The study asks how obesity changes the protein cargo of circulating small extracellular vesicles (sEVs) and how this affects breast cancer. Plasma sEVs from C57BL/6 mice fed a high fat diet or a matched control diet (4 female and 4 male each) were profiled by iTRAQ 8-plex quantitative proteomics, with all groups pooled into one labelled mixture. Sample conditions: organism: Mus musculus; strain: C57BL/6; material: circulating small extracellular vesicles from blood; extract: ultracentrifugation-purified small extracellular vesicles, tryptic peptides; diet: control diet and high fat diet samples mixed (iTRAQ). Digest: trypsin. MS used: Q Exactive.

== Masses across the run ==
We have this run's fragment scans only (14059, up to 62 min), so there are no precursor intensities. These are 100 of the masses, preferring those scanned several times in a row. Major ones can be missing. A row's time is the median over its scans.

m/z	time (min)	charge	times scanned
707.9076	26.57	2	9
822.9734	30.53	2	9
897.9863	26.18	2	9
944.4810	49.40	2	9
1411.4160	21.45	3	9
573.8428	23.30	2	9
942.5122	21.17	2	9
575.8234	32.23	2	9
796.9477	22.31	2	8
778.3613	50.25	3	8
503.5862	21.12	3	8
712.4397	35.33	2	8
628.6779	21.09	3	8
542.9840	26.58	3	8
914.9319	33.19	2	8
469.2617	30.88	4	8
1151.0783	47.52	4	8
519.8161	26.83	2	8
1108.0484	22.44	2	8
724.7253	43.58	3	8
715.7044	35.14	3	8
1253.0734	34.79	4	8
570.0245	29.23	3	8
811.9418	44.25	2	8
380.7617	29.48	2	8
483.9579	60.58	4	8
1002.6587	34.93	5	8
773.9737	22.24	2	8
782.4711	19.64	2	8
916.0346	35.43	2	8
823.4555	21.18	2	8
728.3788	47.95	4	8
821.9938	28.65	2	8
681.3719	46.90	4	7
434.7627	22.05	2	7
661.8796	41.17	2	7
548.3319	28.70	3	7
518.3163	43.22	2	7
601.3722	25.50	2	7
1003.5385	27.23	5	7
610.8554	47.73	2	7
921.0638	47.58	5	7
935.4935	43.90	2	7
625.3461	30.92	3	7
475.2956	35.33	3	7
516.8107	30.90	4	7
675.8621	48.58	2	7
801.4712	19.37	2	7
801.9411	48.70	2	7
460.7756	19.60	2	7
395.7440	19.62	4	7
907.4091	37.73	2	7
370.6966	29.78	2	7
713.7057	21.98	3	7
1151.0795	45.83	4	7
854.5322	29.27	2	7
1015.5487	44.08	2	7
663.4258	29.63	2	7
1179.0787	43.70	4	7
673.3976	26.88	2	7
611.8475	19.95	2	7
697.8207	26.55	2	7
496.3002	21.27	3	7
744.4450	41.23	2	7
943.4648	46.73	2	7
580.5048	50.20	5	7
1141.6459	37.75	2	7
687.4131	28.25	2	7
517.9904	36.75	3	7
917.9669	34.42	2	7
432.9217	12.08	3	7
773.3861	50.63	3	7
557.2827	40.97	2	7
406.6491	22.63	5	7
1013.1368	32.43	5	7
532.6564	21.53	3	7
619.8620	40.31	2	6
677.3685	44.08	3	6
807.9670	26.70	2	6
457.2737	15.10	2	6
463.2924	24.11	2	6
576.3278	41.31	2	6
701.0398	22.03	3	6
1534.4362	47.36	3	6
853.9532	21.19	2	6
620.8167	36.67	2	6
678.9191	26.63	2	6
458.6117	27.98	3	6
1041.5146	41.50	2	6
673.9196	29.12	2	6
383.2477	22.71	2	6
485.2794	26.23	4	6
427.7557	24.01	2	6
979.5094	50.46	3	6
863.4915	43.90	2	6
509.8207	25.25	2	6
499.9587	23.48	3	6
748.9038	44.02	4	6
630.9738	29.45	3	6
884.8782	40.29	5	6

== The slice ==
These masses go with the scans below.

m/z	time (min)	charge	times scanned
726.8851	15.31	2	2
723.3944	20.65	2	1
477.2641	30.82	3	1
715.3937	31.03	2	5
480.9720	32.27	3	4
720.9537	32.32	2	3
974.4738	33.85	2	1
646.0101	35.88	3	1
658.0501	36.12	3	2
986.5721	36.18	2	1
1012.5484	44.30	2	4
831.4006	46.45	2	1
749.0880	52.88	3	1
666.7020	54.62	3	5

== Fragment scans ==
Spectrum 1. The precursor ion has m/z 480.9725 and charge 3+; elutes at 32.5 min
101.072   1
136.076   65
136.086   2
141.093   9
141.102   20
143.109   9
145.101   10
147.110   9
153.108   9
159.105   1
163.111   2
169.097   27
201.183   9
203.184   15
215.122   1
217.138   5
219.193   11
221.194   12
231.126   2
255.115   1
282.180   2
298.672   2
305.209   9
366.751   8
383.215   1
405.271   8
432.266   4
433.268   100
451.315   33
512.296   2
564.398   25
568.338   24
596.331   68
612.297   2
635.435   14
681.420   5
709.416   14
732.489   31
Matched peaks:
mz,ion
451.315,y1 +K[iTRAQ8plex]
564.398,y2 +L
635.435,y3 +A
732.489,y4 +P
366.751,y4^2
433.268,b1 +[iTRAQ8plex]-Q
596.331,b2 +Y
709.416,b3 +L
405.271,a1
568.338,a2
681.420,a3
141.102,int. PA-CO
169.097,int. PA
282.180,int. LPA
101.072,imm. Q
136.076,imm. Y
305.209,cleaved tag
Rank 1: [iTRAQ8plex]-QYLPALK[iTRAQ8plex]
Confidence: 99%

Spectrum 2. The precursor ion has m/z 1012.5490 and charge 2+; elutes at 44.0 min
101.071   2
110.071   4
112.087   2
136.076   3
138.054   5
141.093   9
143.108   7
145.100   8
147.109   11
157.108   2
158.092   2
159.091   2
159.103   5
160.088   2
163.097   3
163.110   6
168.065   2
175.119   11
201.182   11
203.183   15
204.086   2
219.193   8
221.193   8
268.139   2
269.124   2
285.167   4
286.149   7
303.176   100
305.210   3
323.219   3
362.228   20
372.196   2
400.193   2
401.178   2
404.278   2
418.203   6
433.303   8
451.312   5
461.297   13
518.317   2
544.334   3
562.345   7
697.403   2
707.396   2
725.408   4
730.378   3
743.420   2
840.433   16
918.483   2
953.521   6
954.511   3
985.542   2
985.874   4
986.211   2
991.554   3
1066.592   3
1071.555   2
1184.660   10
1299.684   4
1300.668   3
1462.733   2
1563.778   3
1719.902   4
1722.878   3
Matched peaks:
mz,ion
175.119,y1 +R
303.176,y2 +Q
418.203,y3 +N[Deamidated]
730.378,y6 +ALQ
1071.555,y9 +IVE
1184.660,y10 +I
1299.684,y11 +N[Deamidated]
1462.733,y12 +Y
1563.778,y13 +T
362.228,b1 +[iTRAQ8plex]-G
461.297,b2 +V
562.345,b3 +T
725.408,b4 +Y
840.433,b5 +N[Deamidated]
953.521,b6 +I
1066.592,b7 +I
157.108,y1-H2O
158.092,y1-NH3
285.167,y2-H2O
286.149,y2-NH3
400.193,y3-H2O
401.178,y3-NH3
544.334,b3-H2O
707.396,b4-H2O
433.303,a2
101.071,imm. Q
112.087,imm. R-NH3
136.076,imm. Y
305.210,cleaved tag
Rank 1: [iTRAQ8plex]-GVTYN[Deamidated]IIVEALQN[Deamidated]QR
Confidence: 99%

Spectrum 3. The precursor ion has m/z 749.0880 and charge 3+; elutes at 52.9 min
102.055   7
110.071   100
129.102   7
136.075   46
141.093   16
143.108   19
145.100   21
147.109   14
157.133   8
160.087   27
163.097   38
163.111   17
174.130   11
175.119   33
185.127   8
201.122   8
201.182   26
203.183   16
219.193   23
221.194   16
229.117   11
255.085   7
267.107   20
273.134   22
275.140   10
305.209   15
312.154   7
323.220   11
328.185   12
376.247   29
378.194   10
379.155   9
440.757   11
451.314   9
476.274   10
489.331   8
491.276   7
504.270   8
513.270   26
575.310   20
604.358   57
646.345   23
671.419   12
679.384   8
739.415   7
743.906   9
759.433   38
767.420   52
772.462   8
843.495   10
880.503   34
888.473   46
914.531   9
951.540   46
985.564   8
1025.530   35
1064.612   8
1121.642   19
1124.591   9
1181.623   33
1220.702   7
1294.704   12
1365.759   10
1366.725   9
Matched peaks:
mz,ion
175.119,y1 +R
504.270,y4 +ISE
575.310,y5 +A
646.345,y6 +A
759.433,y7 +L
888.473,y8 +E
1025.530,y9 +H
513.270,y9^2
1124.591,y10 +V
1181.623,y11 +G
1294.704,y12 +I
1365.759,y13 +A
376.247,b1 +[iTRAQ8plex]-A
489.331,b2 +L
604.358,b3 +D
767.420,b4 +Y
880.503,b5 +L
951.540,b6 +A
1064.612,b7 +I
1121.642,b8 +G
1220.702,b9 +V
679.384,b10^2 +H
743.906,b11^2 +E
157.133,int. LA-CO
185.127,int. LA
201.122,int. IS
229.117,int. LD
267.107,int. HE
102.055,imm. E
110.071,imm. H
136.075,imm. Y
305.209,cleaved tag
Rank 1: [iTRAQ8plex]-ALDYLAIGVHELAAISER
Confidence: 99%

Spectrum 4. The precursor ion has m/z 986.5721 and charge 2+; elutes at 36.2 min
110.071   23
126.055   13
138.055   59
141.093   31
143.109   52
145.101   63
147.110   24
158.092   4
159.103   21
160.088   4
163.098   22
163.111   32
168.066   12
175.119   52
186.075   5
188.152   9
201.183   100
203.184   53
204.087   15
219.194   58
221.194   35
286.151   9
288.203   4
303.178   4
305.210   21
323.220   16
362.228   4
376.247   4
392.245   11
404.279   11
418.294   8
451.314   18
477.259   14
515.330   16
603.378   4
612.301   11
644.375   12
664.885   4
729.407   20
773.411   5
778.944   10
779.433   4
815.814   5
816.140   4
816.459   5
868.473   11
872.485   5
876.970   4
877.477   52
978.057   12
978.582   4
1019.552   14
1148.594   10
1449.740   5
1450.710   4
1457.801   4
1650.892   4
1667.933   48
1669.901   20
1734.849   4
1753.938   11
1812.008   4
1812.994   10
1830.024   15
Matched peaks:
mz,ion
175.119,y1 +R
303.178,y2 +Q
515.330,y4 +VI
644.375,y5 +E
773.411,y6 +E
872.485,y7 +V
1019.552,y8 +F
1148.594,y9 +E
392.245,b1 +[iTRAQ8plex]-S
664.885,b6^2
1457.801,b7 +E
729.407,b7^2
778.944,b8^2 +V
158.092,y1-NH3
286.151,y2-NH3
978.057,precursor-NH3^2
Rank 1: [iTRAQ8plex]-SK[iTRAQ8plex]EFVEEVIQR
Confidence: 99%

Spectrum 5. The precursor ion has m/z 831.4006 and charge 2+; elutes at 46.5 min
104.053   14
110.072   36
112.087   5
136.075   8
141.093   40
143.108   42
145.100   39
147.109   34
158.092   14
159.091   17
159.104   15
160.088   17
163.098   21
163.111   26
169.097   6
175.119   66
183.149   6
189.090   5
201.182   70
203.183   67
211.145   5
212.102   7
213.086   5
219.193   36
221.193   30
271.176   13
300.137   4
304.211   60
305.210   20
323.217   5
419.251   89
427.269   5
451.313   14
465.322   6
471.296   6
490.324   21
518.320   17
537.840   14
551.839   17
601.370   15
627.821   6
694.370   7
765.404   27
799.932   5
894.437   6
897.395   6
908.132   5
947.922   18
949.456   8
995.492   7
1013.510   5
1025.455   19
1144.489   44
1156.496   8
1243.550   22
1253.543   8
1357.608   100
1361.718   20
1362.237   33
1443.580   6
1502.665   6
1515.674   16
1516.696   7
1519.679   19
Matched peaks:
mz,ion
175.119,y1 +R
694.370,y6
765.404,y7 +A
894.437,y8 +E
995.492,y9 +T
1144.489,y10 +C[+45.9877]
1243.550,y11 +V
419.251,b1 +[+304.2054]-N
518.320,b2 +V
897.395,b5 +C[+45.9877]TE
1025.455,b7 +AG
1156.496,b8 +M
158.092,y1-NH3
271.176,y2-NH3
1357.608,b10-NH3
490.324,a2
104.053,imm. M
112.087,imm. R-NH3
305.210,cleaved tag
Rank 1: [+304.2054]-NVC[+45.9877]TEAGMFAIR
Confidence: 90%

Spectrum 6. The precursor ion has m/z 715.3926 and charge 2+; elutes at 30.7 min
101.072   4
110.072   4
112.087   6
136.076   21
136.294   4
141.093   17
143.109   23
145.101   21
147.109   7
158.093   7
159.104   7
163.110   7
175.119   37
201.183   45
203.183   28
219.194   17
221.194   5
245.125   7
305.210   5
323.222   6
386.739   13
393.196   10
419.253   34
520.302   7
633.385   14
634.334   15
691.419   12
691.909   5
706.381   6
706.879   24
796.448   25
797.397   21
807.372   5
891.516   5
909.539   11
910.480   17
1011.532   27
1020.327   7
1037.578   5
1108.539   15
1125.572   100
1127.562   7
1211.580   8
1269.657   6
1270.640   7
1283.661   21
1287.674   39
Matched peaks:
mz,ion
175.119,y1 +R
393.196,y3 +MS
634.334,y5 +LQ
797.397,y6 +Y
910.480,y7 +L
1011.532,y8 +T
419.253,b1 +[iTRAQ8plex]-N
520.302,b2 +T
633.385,b3 +L
796.448,b4 +Y
909.539,b5 +L
158.093,y1-NH3
245.125,y2-NH3
891.516,b5-H2O
706.381,precursor-H2O^2
706.879,precursor-NH3^2
101.072,imm. Q
112.087,imm. R-NH3
136.076,imm. Y
305.210,cleaved tag
Rank 1: [iTRAQ8plex]-NTLYLQMSR
Confidence: 99%

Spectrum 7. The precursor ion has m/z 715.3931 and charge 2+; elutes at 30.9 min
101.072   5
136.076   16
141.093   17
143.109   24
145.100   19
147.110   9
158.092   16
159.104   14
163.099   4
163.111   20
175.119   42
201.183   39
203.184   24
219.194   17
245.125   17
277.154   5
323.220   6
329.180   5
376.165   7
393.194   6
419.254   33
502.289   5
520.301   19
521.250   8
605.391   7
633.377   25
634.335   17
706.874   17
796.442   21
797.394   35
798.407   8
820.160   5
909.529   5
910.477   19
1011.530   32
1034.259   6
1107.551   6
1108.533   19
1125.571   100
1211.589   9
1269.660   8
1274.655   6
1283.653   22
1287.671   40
Same precursor as scan 6 and at about the same time. The peaks in common include scan 6's b4, b5, y1, y3, y5, y6, y7 and y8.
Matched peaks:
mz,ion
175.119,y1 +R
393.194,y3 +MS
521.250,y4 +Q
634.335,y5 +L
797.394,y6 +Y
910.477,y7 +L
1011.530,y8 +T
419.254,b1 +[iTRAQ8plex]-N
520.301,b2 +T
633.377,b3 +L
796.442,b4 +Y
909.529,b5 +L
158.092,y1-NH3
245.125,y2-NH3
376.165,y3-NH3
502.289,b2-H2O
605.391,a3
706.874,precursor-NH3^2
277.154,int. LY
101.072,imm. Q
136.076,imm. Y
Rank 1: [iTRAQ8plex]-NTLYLQMSR
Confidence: 99%

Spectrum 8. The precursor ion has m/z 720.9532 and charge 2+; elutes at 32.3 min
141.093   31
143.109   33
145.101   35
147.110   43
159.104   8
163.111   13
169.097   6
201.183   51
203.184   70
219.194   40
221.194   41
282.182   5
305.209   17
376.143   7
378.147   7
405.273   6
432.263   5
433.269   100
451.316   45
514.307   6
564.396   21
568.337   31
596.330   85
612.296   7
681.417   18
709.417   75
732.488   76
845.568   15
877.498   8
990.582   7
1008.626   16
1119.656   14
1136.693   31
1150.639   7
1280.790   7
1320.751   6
The same neutral mass as scan 1, in a different charge state and at about the same time. Shared peaks include that scan's b1, b2, b3, y1, y2 and y4.
Matched peaks:
mz,ion
451.316,y1 +K[iTRAQ8plex]
564.396,y2 +L
732.488,y4 +PA
845.568,y5 +L
1008.626,y6 +Y
433.269,b1 +[iTRAQ8plex]-Q
596.330,b2 +Y
709.417,b3 +L
877.498,b5 +PA
990.582,b6 +L
405.273,a1
568.337,a2
681.417,a3
169.097,int. PA
305.209,cleaved tag
Rank 1: [iTRAQ8plex]-QYLPALK[iTRAQ8plex]
Confidence: 98%

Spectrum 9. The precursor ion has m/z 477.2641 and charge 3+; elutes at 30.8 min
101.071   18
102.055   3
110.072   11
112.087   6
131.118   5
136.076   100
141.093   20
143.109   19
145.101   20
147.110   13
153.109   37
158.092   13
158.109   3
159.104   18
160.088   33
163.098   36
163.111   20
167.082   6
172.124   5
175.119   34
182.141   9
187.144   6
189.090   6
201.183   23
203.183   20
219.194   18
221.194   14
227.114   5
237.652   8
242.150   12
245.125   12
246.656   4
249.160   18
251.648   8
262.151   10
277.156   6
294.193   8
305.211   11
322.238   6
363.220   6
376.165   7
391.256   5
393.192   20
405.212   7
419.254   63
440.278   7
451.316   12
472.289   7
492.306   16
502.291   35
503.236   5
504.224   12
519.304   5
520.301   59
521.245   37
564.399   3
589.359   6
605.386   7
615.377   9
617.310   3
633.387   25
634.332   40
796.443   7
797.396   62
Same neutral mass as scan 6, at another charge and at about the same time. Recurring here: scan 6's b1, b2, b3, b4, y1, y3, y5 and y6.
Matched peaks:
mz,ion
175.119,y1 +R
262.151,y2 +S
393.192,y3 +M
521.245,y4 +Q
634.332,y5 +L
797.396,y6 +Y
419.254,b1 +[iTRAQ8plex]-N
520.301,b2 +T
633.387,b3 +L
796.443,b4 +Y
158.092,y1-NH3
245.125,y2-NH3
376.165,y3-NH3
503.236,y4-H2O
504.224,y4-NH3
617.310,y5-NH3
502.291,b2-H2O
615.377,b3-H2O
391.256,a1
492.306,a2
605.386,a3
242.150,int. LQ
249.160,int. LY-CO
277.156,int. LY
405.212,int. YLQ
101.071,imm. Q
112.087,imm. R-NH3
136.076,imm. Y
305.211,cleaved tag
Rank 1: [iTRAQ8plex]-NTLYLQMSR
Confidence: 99%

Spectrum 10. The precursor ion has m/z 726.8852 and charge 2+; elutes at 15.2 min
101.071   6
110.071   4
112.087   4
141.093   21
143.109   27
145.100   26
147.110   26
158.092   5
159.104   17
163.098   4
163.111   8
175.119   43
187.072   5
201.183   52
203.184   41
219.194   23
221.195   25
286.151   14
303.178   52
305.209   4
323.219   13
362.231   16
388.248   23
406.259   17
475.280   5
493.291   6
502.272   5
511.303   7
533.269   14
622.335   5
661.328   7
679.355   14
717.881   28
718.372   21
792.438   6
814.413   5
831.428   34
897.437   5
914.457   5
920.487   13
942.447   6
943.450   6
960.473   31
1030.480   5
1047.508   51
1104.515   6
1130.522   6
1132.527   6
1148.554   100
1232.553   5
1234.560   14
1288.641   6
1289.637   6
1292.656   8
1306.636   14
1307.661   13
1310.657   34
Matched peaks:
mz,ion
175.119,y1 +R
303.178,y2 +Q
533.269,y4 +TE
661.328,y5 +Q
831.428,y7 +GL
960.473,y8 +Q[Deamidated]
1047.508,y9 +S
406.259,b1 +[iTRAQ8plex]-T
493.291,b2 +S
622.335,b3 +Q[Deamidated]
679.355,b4 +G
792.438,b5 +L
920.487,b6 +Q
158.092,y1-NH3
286.151,y2-NH3
814.413,y7-NH3
943.450,y8-NH3
1030.480,y9-NH3
475.280,b2-H2O
717.881,precursor-H2O^2
718.372,precursor-NH3^2
101.071,imm. Q
112.087,imm. R-NH3
Rank 1: [iTRAQ8plex]-TSQ[Deamidated]GLQTEQR
Confidence: 99%

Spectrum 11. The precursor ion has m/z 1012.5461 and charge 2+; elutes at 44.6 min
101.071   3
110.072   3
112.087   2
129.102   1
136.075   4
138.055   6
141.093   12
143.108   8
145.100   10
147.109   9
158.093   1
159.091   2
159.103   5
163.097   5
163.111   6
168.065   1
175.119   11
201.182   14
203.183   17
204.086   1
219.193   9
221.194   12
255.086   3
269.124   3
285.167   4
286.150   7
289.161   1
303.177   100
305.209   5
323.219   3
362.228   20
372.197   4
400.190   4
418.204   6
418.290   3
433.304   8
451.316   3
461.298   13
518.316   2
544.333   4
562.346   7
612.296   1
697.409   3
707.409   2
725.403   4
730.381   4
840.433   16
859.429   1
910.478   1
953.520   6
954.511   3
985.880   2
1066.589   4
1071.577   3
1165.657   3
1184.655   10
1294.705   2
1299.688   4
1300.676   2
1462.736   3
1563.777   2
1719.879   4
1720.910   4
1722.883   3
The same precursor as scan 2. The peaks in common include that scan's y2, y3, y6, y9, y10, y11, y12 and y13.
Matched peaks:
mz,ion
175.119,y1 +R
303.177,y2 +Q
418.204,y3 +N[Deamidated]
730.381,y6 +ALQ
859.429,y7 +E
1071.577,y9 +IV
1184.655,y10 +I
1299.688,y11 +N[Deamidated]
1462.736,y12 +Y
1563.777,y13 +T
362.228,b1 +[iTRAQ8plex]-G
461.298,b2 +V
562.346,b3 +T
725.403,b4 +Y
840.433,b5 +N[Deamidated]
953.520,b6 +I
1066.589,b7 +I
1165.657,b8 +V
1294.705,b9 +E
158.093,y1-NH3
285.167,y2-H2O
286.150,y2-NH3
400.190,y3-H2O
544.333,b3-H2O
707.409,b4-H2O
433.304,a2
697.409,a4
101.071,imm. Q
112.087,imm. R-NH3
136.075,imm. Y
305.209,cleaved tag
Rank 1: [iTRAQ8plex]-GVTYN[Deamidated]IIVEALQN[Deamidated]QR
Confidence: 99%

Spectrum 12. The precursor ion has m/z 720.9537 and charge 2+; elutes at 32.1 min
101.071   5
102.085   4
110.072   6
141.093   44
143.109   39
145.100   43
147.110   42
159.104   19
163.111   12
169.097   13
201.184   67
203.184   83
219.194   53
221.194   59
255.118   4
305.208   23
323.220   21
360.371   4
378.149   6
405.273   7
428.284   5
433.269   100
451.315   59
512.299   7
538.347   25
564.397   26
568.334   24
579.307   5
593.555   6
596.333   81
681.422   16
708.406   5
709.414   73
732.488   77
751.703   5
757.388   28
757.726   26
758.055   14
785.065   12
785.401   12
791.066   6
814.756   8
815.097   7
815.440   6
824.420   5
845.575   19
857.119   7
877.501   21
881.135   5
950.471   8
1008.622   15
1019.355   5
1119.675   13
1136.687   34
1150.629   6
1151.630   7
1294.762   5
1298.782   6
Same precursor as scan 8 and at about the same time. Recurring here: scan 8's b2, b3, b5, y1, y2, y4, y5 and y6.
Matched peaks:
mz,ion
451.315,y1 +K[iTRAQ8plex]
564.397,y2 +L
732.488,y4 +PA
845.575,y5 +L
1008.622,y6 +Y
433.269,b1 +[iTRAQ8plex]-Q
596.333,b2 +Y
709.414,b3 +L
877.501,b5 +PA
579.307,b2-NH3
405.273,a1
568.334,a2
681.422,a3
101.071,imm. Q
305.208,cleaved tag
Rank 1: [iTRAQ8plex]-QYLPALK[iTRAQ8plex]
Confidence: 95%

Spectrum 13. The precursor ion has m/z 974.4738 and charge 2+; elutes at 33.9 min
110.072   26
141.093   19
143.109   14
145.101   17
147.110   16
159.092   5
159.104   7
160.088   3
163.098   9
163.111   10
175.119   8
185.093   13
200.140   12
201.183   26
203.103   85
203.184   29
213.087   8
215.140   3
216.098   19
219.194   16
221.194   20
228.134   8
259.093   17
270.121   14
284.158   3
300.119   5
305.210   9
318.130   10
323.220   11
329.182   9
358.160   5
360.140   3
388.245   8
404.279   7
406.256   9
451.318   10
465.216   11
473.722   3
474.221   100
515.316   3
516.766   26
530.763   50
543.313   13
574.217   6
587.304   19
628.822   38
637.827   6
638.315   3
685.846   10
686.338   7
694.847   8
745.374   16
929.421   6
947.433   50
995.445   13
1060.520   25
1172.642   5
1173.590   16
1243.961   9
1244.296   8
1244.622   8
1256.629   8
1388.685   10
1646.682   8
Matched peaks:
mz,ion
203.103,y2 +PS
318.130,y3 +D
406.256,b1 +[iTRAQ8plex]-T
543.313,b2 +H
745.374,b4 +SD
947.433,b6 +SD
1060.520,b7 +I
530.763,b7^2
1173.590,b8 +L
587.304,b8^2
637.827,b9^2 +T
1388.685,b10 +N
694.847,b10^2
185.093,y2-H2O
300.119,y3-H2O
929.421,b6-H2O
1256.629,b9-H2O
628.822,b9-H2O^2
685.846,b10-H2O^2
686.338,b10-NH3^2
515.316,a2
200.140,int. NI-CO
213.087,int. DP
215.140,int. LT
216.098,int. TN
228.134,int. NI
329.182,int. LTN
358.160,int. IED
110.072,imm. H
305.210,cleaved tag
Rank 1: [iTRAQ8plex]-THSDSDILTNIEDPS
Confidence: 99%

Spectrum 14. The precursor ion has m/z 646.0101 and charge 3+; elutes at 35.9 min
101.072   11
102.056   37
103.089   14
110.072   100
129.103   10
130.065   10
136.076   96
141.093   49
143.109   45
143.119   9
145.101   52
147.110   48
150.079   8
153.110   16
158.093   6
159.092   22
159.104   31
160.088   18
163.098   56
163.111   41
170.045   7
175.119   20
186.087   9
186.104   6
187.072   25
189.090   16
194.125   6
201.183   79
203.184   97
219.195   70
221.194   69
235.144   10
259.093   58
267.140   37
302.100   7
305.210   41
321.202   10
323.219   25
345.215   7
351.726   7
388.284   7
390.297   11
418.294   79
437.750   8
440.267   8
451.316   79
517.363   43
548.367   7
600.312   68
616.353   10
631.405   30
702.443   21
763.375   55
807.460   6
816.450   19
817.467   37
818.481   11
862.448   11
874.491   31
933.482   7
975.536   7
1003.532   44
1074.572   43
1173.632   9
Matched peaks:
mz,ion
451.316,y1 +K[+304.2054]
600.312,y2 +C[+45.9877]
763.375,y3 +Y
862.448,y4 +V
933.482,y5 +A
418.294,b1 +[+304.2054]-L
517.363,b2 +V
631.405,b3 +N
702.443,b4 +A
817.467,b5 +D
874.491,b6 +G
1003.532,b7 +E
1074.572,b8 +A
1173.632,b9 +V
390.297,a1
975.536,a7
102.056,imm. E
136.076,imm. Y
305.210,cleaved tag
Rank 1: [+304.2054]-LVNADGEAVYC[+45.9877]K[+304.2054]
Confidence: 90%

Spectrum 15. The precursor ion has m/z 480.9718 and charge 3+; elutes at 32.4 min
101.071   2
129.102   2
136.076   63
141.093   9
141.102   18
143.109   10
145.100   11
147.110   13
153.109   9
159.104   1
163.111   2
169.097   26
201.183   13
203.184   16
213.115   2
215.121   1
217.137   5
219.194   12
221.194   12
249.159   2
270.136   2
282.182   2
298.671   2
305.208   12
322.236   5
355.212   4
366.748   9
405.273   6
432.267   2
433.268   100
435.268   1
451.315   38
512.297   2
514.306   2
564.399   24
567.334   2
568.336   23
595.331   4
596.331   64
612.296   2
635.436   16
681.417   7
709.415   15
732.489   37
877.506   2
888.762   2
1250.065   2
Same neutral mass as scan 12, in a different charge state and at about the same time. The peaks in common include scan 12's b1, b2, b3, b5, y1, y2 and y4.
Matched peaks:
mz,ion
451.315,y1 +K[iTRAQ8plex]
564.399,y2 +L
635.436,y3 +A
732.489,y4 +P
366.748,y4^2
433.268,b1 +[iTRAQ8plex]-Q
596.331,b2 +Y
709.415,b3 +L
877.506,b5 +PA
405.273,a1
568.336,a2
681.417,a3
141.102,int. PA-CO
169.097,int. PA
282.182,int. LPA
101.071,imm. Q
136.076,imm. Y
305.208,cleaved tag
Rank 1: [iTRAQ8plex]-QYLPALK[iTRAQ8plex]
Confidence: 99%

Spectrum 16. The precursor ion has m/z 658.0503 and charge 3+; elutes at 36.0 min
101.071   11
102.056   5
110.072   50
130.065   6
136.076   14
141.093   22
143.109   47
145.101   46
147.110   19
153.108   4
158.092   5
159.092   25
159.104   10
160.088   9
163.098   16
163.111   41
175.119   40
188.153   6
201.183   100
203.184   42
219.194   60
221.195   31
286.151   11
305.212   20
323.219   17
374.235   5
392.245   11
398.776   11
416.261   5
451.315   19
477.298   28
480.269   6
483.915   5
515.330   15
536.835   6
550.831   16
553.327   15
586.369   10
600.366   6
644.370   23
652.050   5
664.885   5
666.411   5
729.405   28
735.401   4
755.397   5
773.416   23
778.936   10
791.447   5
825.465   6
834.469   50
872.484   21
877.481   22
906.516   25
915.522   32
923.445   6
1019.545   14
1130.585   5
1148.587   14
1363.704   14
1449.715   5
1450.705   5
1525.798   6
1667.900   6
Same neutral mass as scan 4, at another charge and at about the same time. The peaks in common include that scan's b8^2, y1, y4, y5, y6, y7, y8 and y9.
Matched peaks:
mz,ion
175.119,y1 +R
416.261,y3 +IQ
515.330,y4 +V
644.370,y5 +E
773.416,y6 +E
872.484,y7 +V
1019.545,y8 +F
1148.587,y9 +E
392.245,b1 +[iTRAQ8plex]-S
477.298,b3^2 +K[iTRAQ8plex]E
550.831,b4^2 +F
600.366,b5^2 +V
664.885,b6^2 +E
729.405,b7^2 +E
778.936,b8^2 +V
158.092,y1-NH3
286.151,y2-NH3
755.397,y6-H2O
1130.585,y9-H2O
652.050,precursor-H2O^3
101.071,imm. Q
102.056,imm. E
305.212,cleaved tag
Rank 1: [iTRAQ8plex]-SK[iTRAQ8plex]EFVEEVIQR
Confidence: 99%

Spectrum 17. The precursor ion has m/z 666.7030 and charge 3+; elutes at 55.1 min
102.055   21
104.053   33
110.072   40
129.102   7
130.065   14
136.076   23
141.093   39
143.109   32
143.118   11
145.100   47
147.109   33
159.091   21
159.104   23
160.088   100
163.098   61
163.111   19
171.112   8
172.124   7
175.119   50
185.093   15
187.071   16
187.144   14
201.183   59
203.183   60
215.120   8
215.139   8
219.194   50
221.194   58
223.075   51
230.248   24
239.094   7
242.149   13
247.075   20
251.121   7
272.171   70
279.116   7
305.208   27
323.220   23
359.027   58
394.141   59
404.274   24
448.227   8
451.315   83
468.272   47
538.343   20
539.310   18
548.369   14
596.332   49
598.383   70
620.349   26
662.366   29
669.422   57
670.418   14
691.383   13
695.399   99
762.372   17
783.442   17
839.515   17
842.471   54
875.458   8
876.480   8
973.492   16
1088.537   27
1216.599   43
Matched peaks:
mz,ion
451.315,y1 +K[iTRAQ8plex]
598.383,y2 +F
669.422,y3 +A
839.515,y5 +GL
468.272,b1 +[iTRAQ8plex]-Y
539.310,b2 +A
596.332,b3 +G
695.399,b4 +V
842.471,b5 +F
973.492,b6 +M
1088.537,b7 +D
1216.599,b9 +AG
242.149,int. AGL
394.141,int. FMD
104.053,imm. M
136.076,imm. Y
305.208,cleaved tag
Rank 1: [iTRAQ8plex]-YAGVFMDAGLAFK[iTRAQ8plex]
Confidence: 99%

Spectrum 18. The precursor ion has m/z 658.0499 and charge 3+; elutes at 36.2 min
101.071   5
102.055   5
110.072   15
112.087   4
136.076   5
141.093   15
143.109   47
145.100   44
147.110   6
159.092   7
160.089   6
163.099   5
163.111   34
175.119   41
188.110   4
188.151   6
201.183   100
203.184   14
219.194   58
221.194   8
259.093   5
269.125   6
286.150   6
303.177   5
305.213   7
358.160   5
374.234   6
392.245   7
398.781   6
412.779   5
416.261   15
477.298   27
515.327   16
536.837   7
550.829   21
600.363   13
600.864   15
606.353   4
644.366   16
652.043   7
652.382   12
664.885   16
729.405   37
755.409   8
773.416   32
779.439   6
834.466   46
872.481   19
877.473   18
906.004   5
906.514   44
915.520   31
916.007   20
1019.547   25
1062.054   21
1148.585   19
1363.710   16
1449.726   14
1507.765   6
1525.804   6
The same precursor as scan 16 and at about the same time. Recurring here: scan 16's y1, y3, y4, y5, y6, y7, y8 and y9.
Matched peaks:
mz,ion
175.119,y1 +R
303.177,y2 +Q
416.261,y3 +I
515.327,y4 +V
644.366,y5 +E
773.416,y6 +E
872.481,y7 +V
1019.547,y8 +F
1148.585,y9 +E
392.245,b1 +[iTRAQ8plex]-S
412.779,b2^2 +K[iTRAQ8plex]
477.298,b3^2 +E
550.829,b4^2 +F
600.363,b5^2 +V
664.885,b6^2 +E
729.405,b7^2 +E
286.150,y2-NH3
755.409,y6-H2O
652.043,precursor-H2O^3
358.160,int. VEE
101.071,imm. Q
102.055,imm. E
112.087,imm. R-NH3
305.213,cleaved tag
600.864,b5^2 isotope
652.382,precursor-H2O^3 isotope
Rank 1: [iTRAQ8plex]-SK[iTRAQ8plex]EFVEEVIQR
Confidence: 99%

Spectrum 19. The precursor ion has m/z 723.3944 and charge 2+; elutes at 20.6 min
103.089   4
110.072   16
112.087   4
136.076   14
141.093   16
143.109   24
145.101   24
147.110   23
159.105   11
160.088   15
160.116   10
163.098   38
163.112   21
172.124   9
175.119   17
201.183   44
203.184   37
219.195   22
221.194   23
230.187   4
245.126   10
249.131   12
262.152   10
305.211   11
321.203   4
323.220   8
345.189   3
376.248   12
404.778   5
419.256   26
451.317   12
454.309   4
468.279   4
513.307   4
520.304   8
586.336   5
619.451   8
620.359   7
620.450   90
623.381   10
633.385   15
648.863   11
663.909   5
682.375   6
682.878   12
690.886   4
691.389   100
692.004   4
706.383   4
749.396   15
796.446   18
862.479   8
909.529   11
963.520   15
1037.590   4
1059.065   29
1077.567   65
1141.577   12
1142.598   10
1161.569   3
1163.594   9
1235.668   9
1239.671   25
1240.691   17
Compared with scan 7, the neutral mass is about 16.00 Da heavier. Recurring here: that scan's b1, b2, b3, b4, b5 and y1.
Matched peaks:
mz,ion
175.119,y1 +R
262.152,y2 +S
419.256,b1 +[iTRAQ8plex]-N
520.304,b2 +T
633.385,b3 +L
796.446,b4 +Y
909.529,b5 +L
1037.590,b6 +Q
245.126,y2-NH3
345.189,y3-CH4SO
749.396,y6-CH4SO
862.479,y7-CH4SO
963.520,y8-CH4SO
691.389,precursor-CH4SO^2
112.087,imm. R-NH3
136.076,imm. Y
305.211,cleaved tag
Rank 1: [iTRAQ8plex]-NTLYLQM[Oxidation]SR
Confidence: 90%

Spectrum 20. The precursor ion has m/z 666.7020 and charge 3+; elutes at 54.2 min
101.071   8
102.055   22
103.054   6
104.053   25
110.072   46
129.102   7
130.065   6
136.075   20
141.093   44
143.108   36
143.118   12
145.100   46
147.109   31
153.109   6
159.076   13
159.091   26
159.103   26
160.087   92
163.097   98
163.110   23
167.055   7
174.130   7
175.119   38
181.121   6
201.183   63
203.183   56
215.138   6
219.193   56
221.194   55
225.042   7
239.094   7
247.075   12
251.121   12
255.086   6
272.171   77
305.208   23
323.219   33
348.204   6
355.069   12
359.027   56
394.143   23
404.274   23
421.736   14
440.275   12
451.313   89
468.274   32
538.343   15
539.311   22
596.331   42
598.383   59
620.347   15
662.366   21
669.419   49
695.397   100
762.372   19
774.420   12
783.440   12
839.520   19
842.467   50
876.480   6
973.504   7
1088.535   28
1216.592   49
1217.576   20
Same precursor as scan 17. Shared peaks include that scan's b5, b6, b7, b9, y1, y2, y3 and y5.
Matched peaks:
mz,ion
451.313,y1 +K[iTRAQ8plex]
598.383,y2 +F
669.419,y3 +A
839.520,y5 +GL
468.274,b1 +[iTRAQ8plex]-Y
539.311,b2 +A
596.331,b3 +G
695.397,b4 +V
842.467,b5 +F
973.504,b6 +M
1088.535,b7 +D
1216.592,b9 +AG
440.275,a1
394.143,int. FMD
104.053,imm. M
136.075,imm. Y
Rank 1: [iTRAQ8plex]-YAGVFMDAGLAFK[iTRAQ8plex]
Confidence: 99%

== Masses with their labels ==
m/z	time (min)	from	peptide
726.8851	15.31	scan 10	[iTRAQ8plex]-TSQ[Deamidated]GLQTEQR
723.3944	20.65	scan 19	[iTRAQ8plex]-NTLYLQM[Oxidation]SR
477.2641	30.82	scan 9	[iTRAQ8plex]-NTLYLQMSR
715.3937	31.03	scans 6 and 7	[iTRAQ8plex]-NTLYLQMSR
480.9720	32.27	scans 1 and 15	[iTRAQ8plex]-QYLPALK[iTRAQ8plex]
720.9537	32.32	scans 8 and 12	[iTRAQ8plex]-QYLPALK[iTRAQ8plex]
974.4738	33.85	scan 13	[iTRAQ8plex]-THSDSDILTNIEDPS
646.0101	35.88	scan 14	[+304.2054]-LVNADGEAVYC[+45.9877]K[+304.2054]
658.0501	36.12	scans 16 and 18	[iTRAQ8plex]-SK[iTRAQ8plex]EFVEEVIQR
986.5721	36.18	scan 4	[iTRAQ8plex]-SK[iTRAQ8plex]EFVEEVIQR
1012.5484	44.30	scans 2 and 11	[iTRAQ8plex]-GVTYN[Deamidated]IIVEALQN[Deamidated]QR
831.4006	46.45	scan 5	[+304.2054]-NVC[+45.9877]TEAGMFAIR
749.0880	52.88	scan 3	[iTRAQ8plex]-ALDYLAIGVHELAAISER
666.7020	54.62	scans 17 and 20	[iTRAQ8plex]-YAGVFMDAGLAFK[iTRAQ8plex]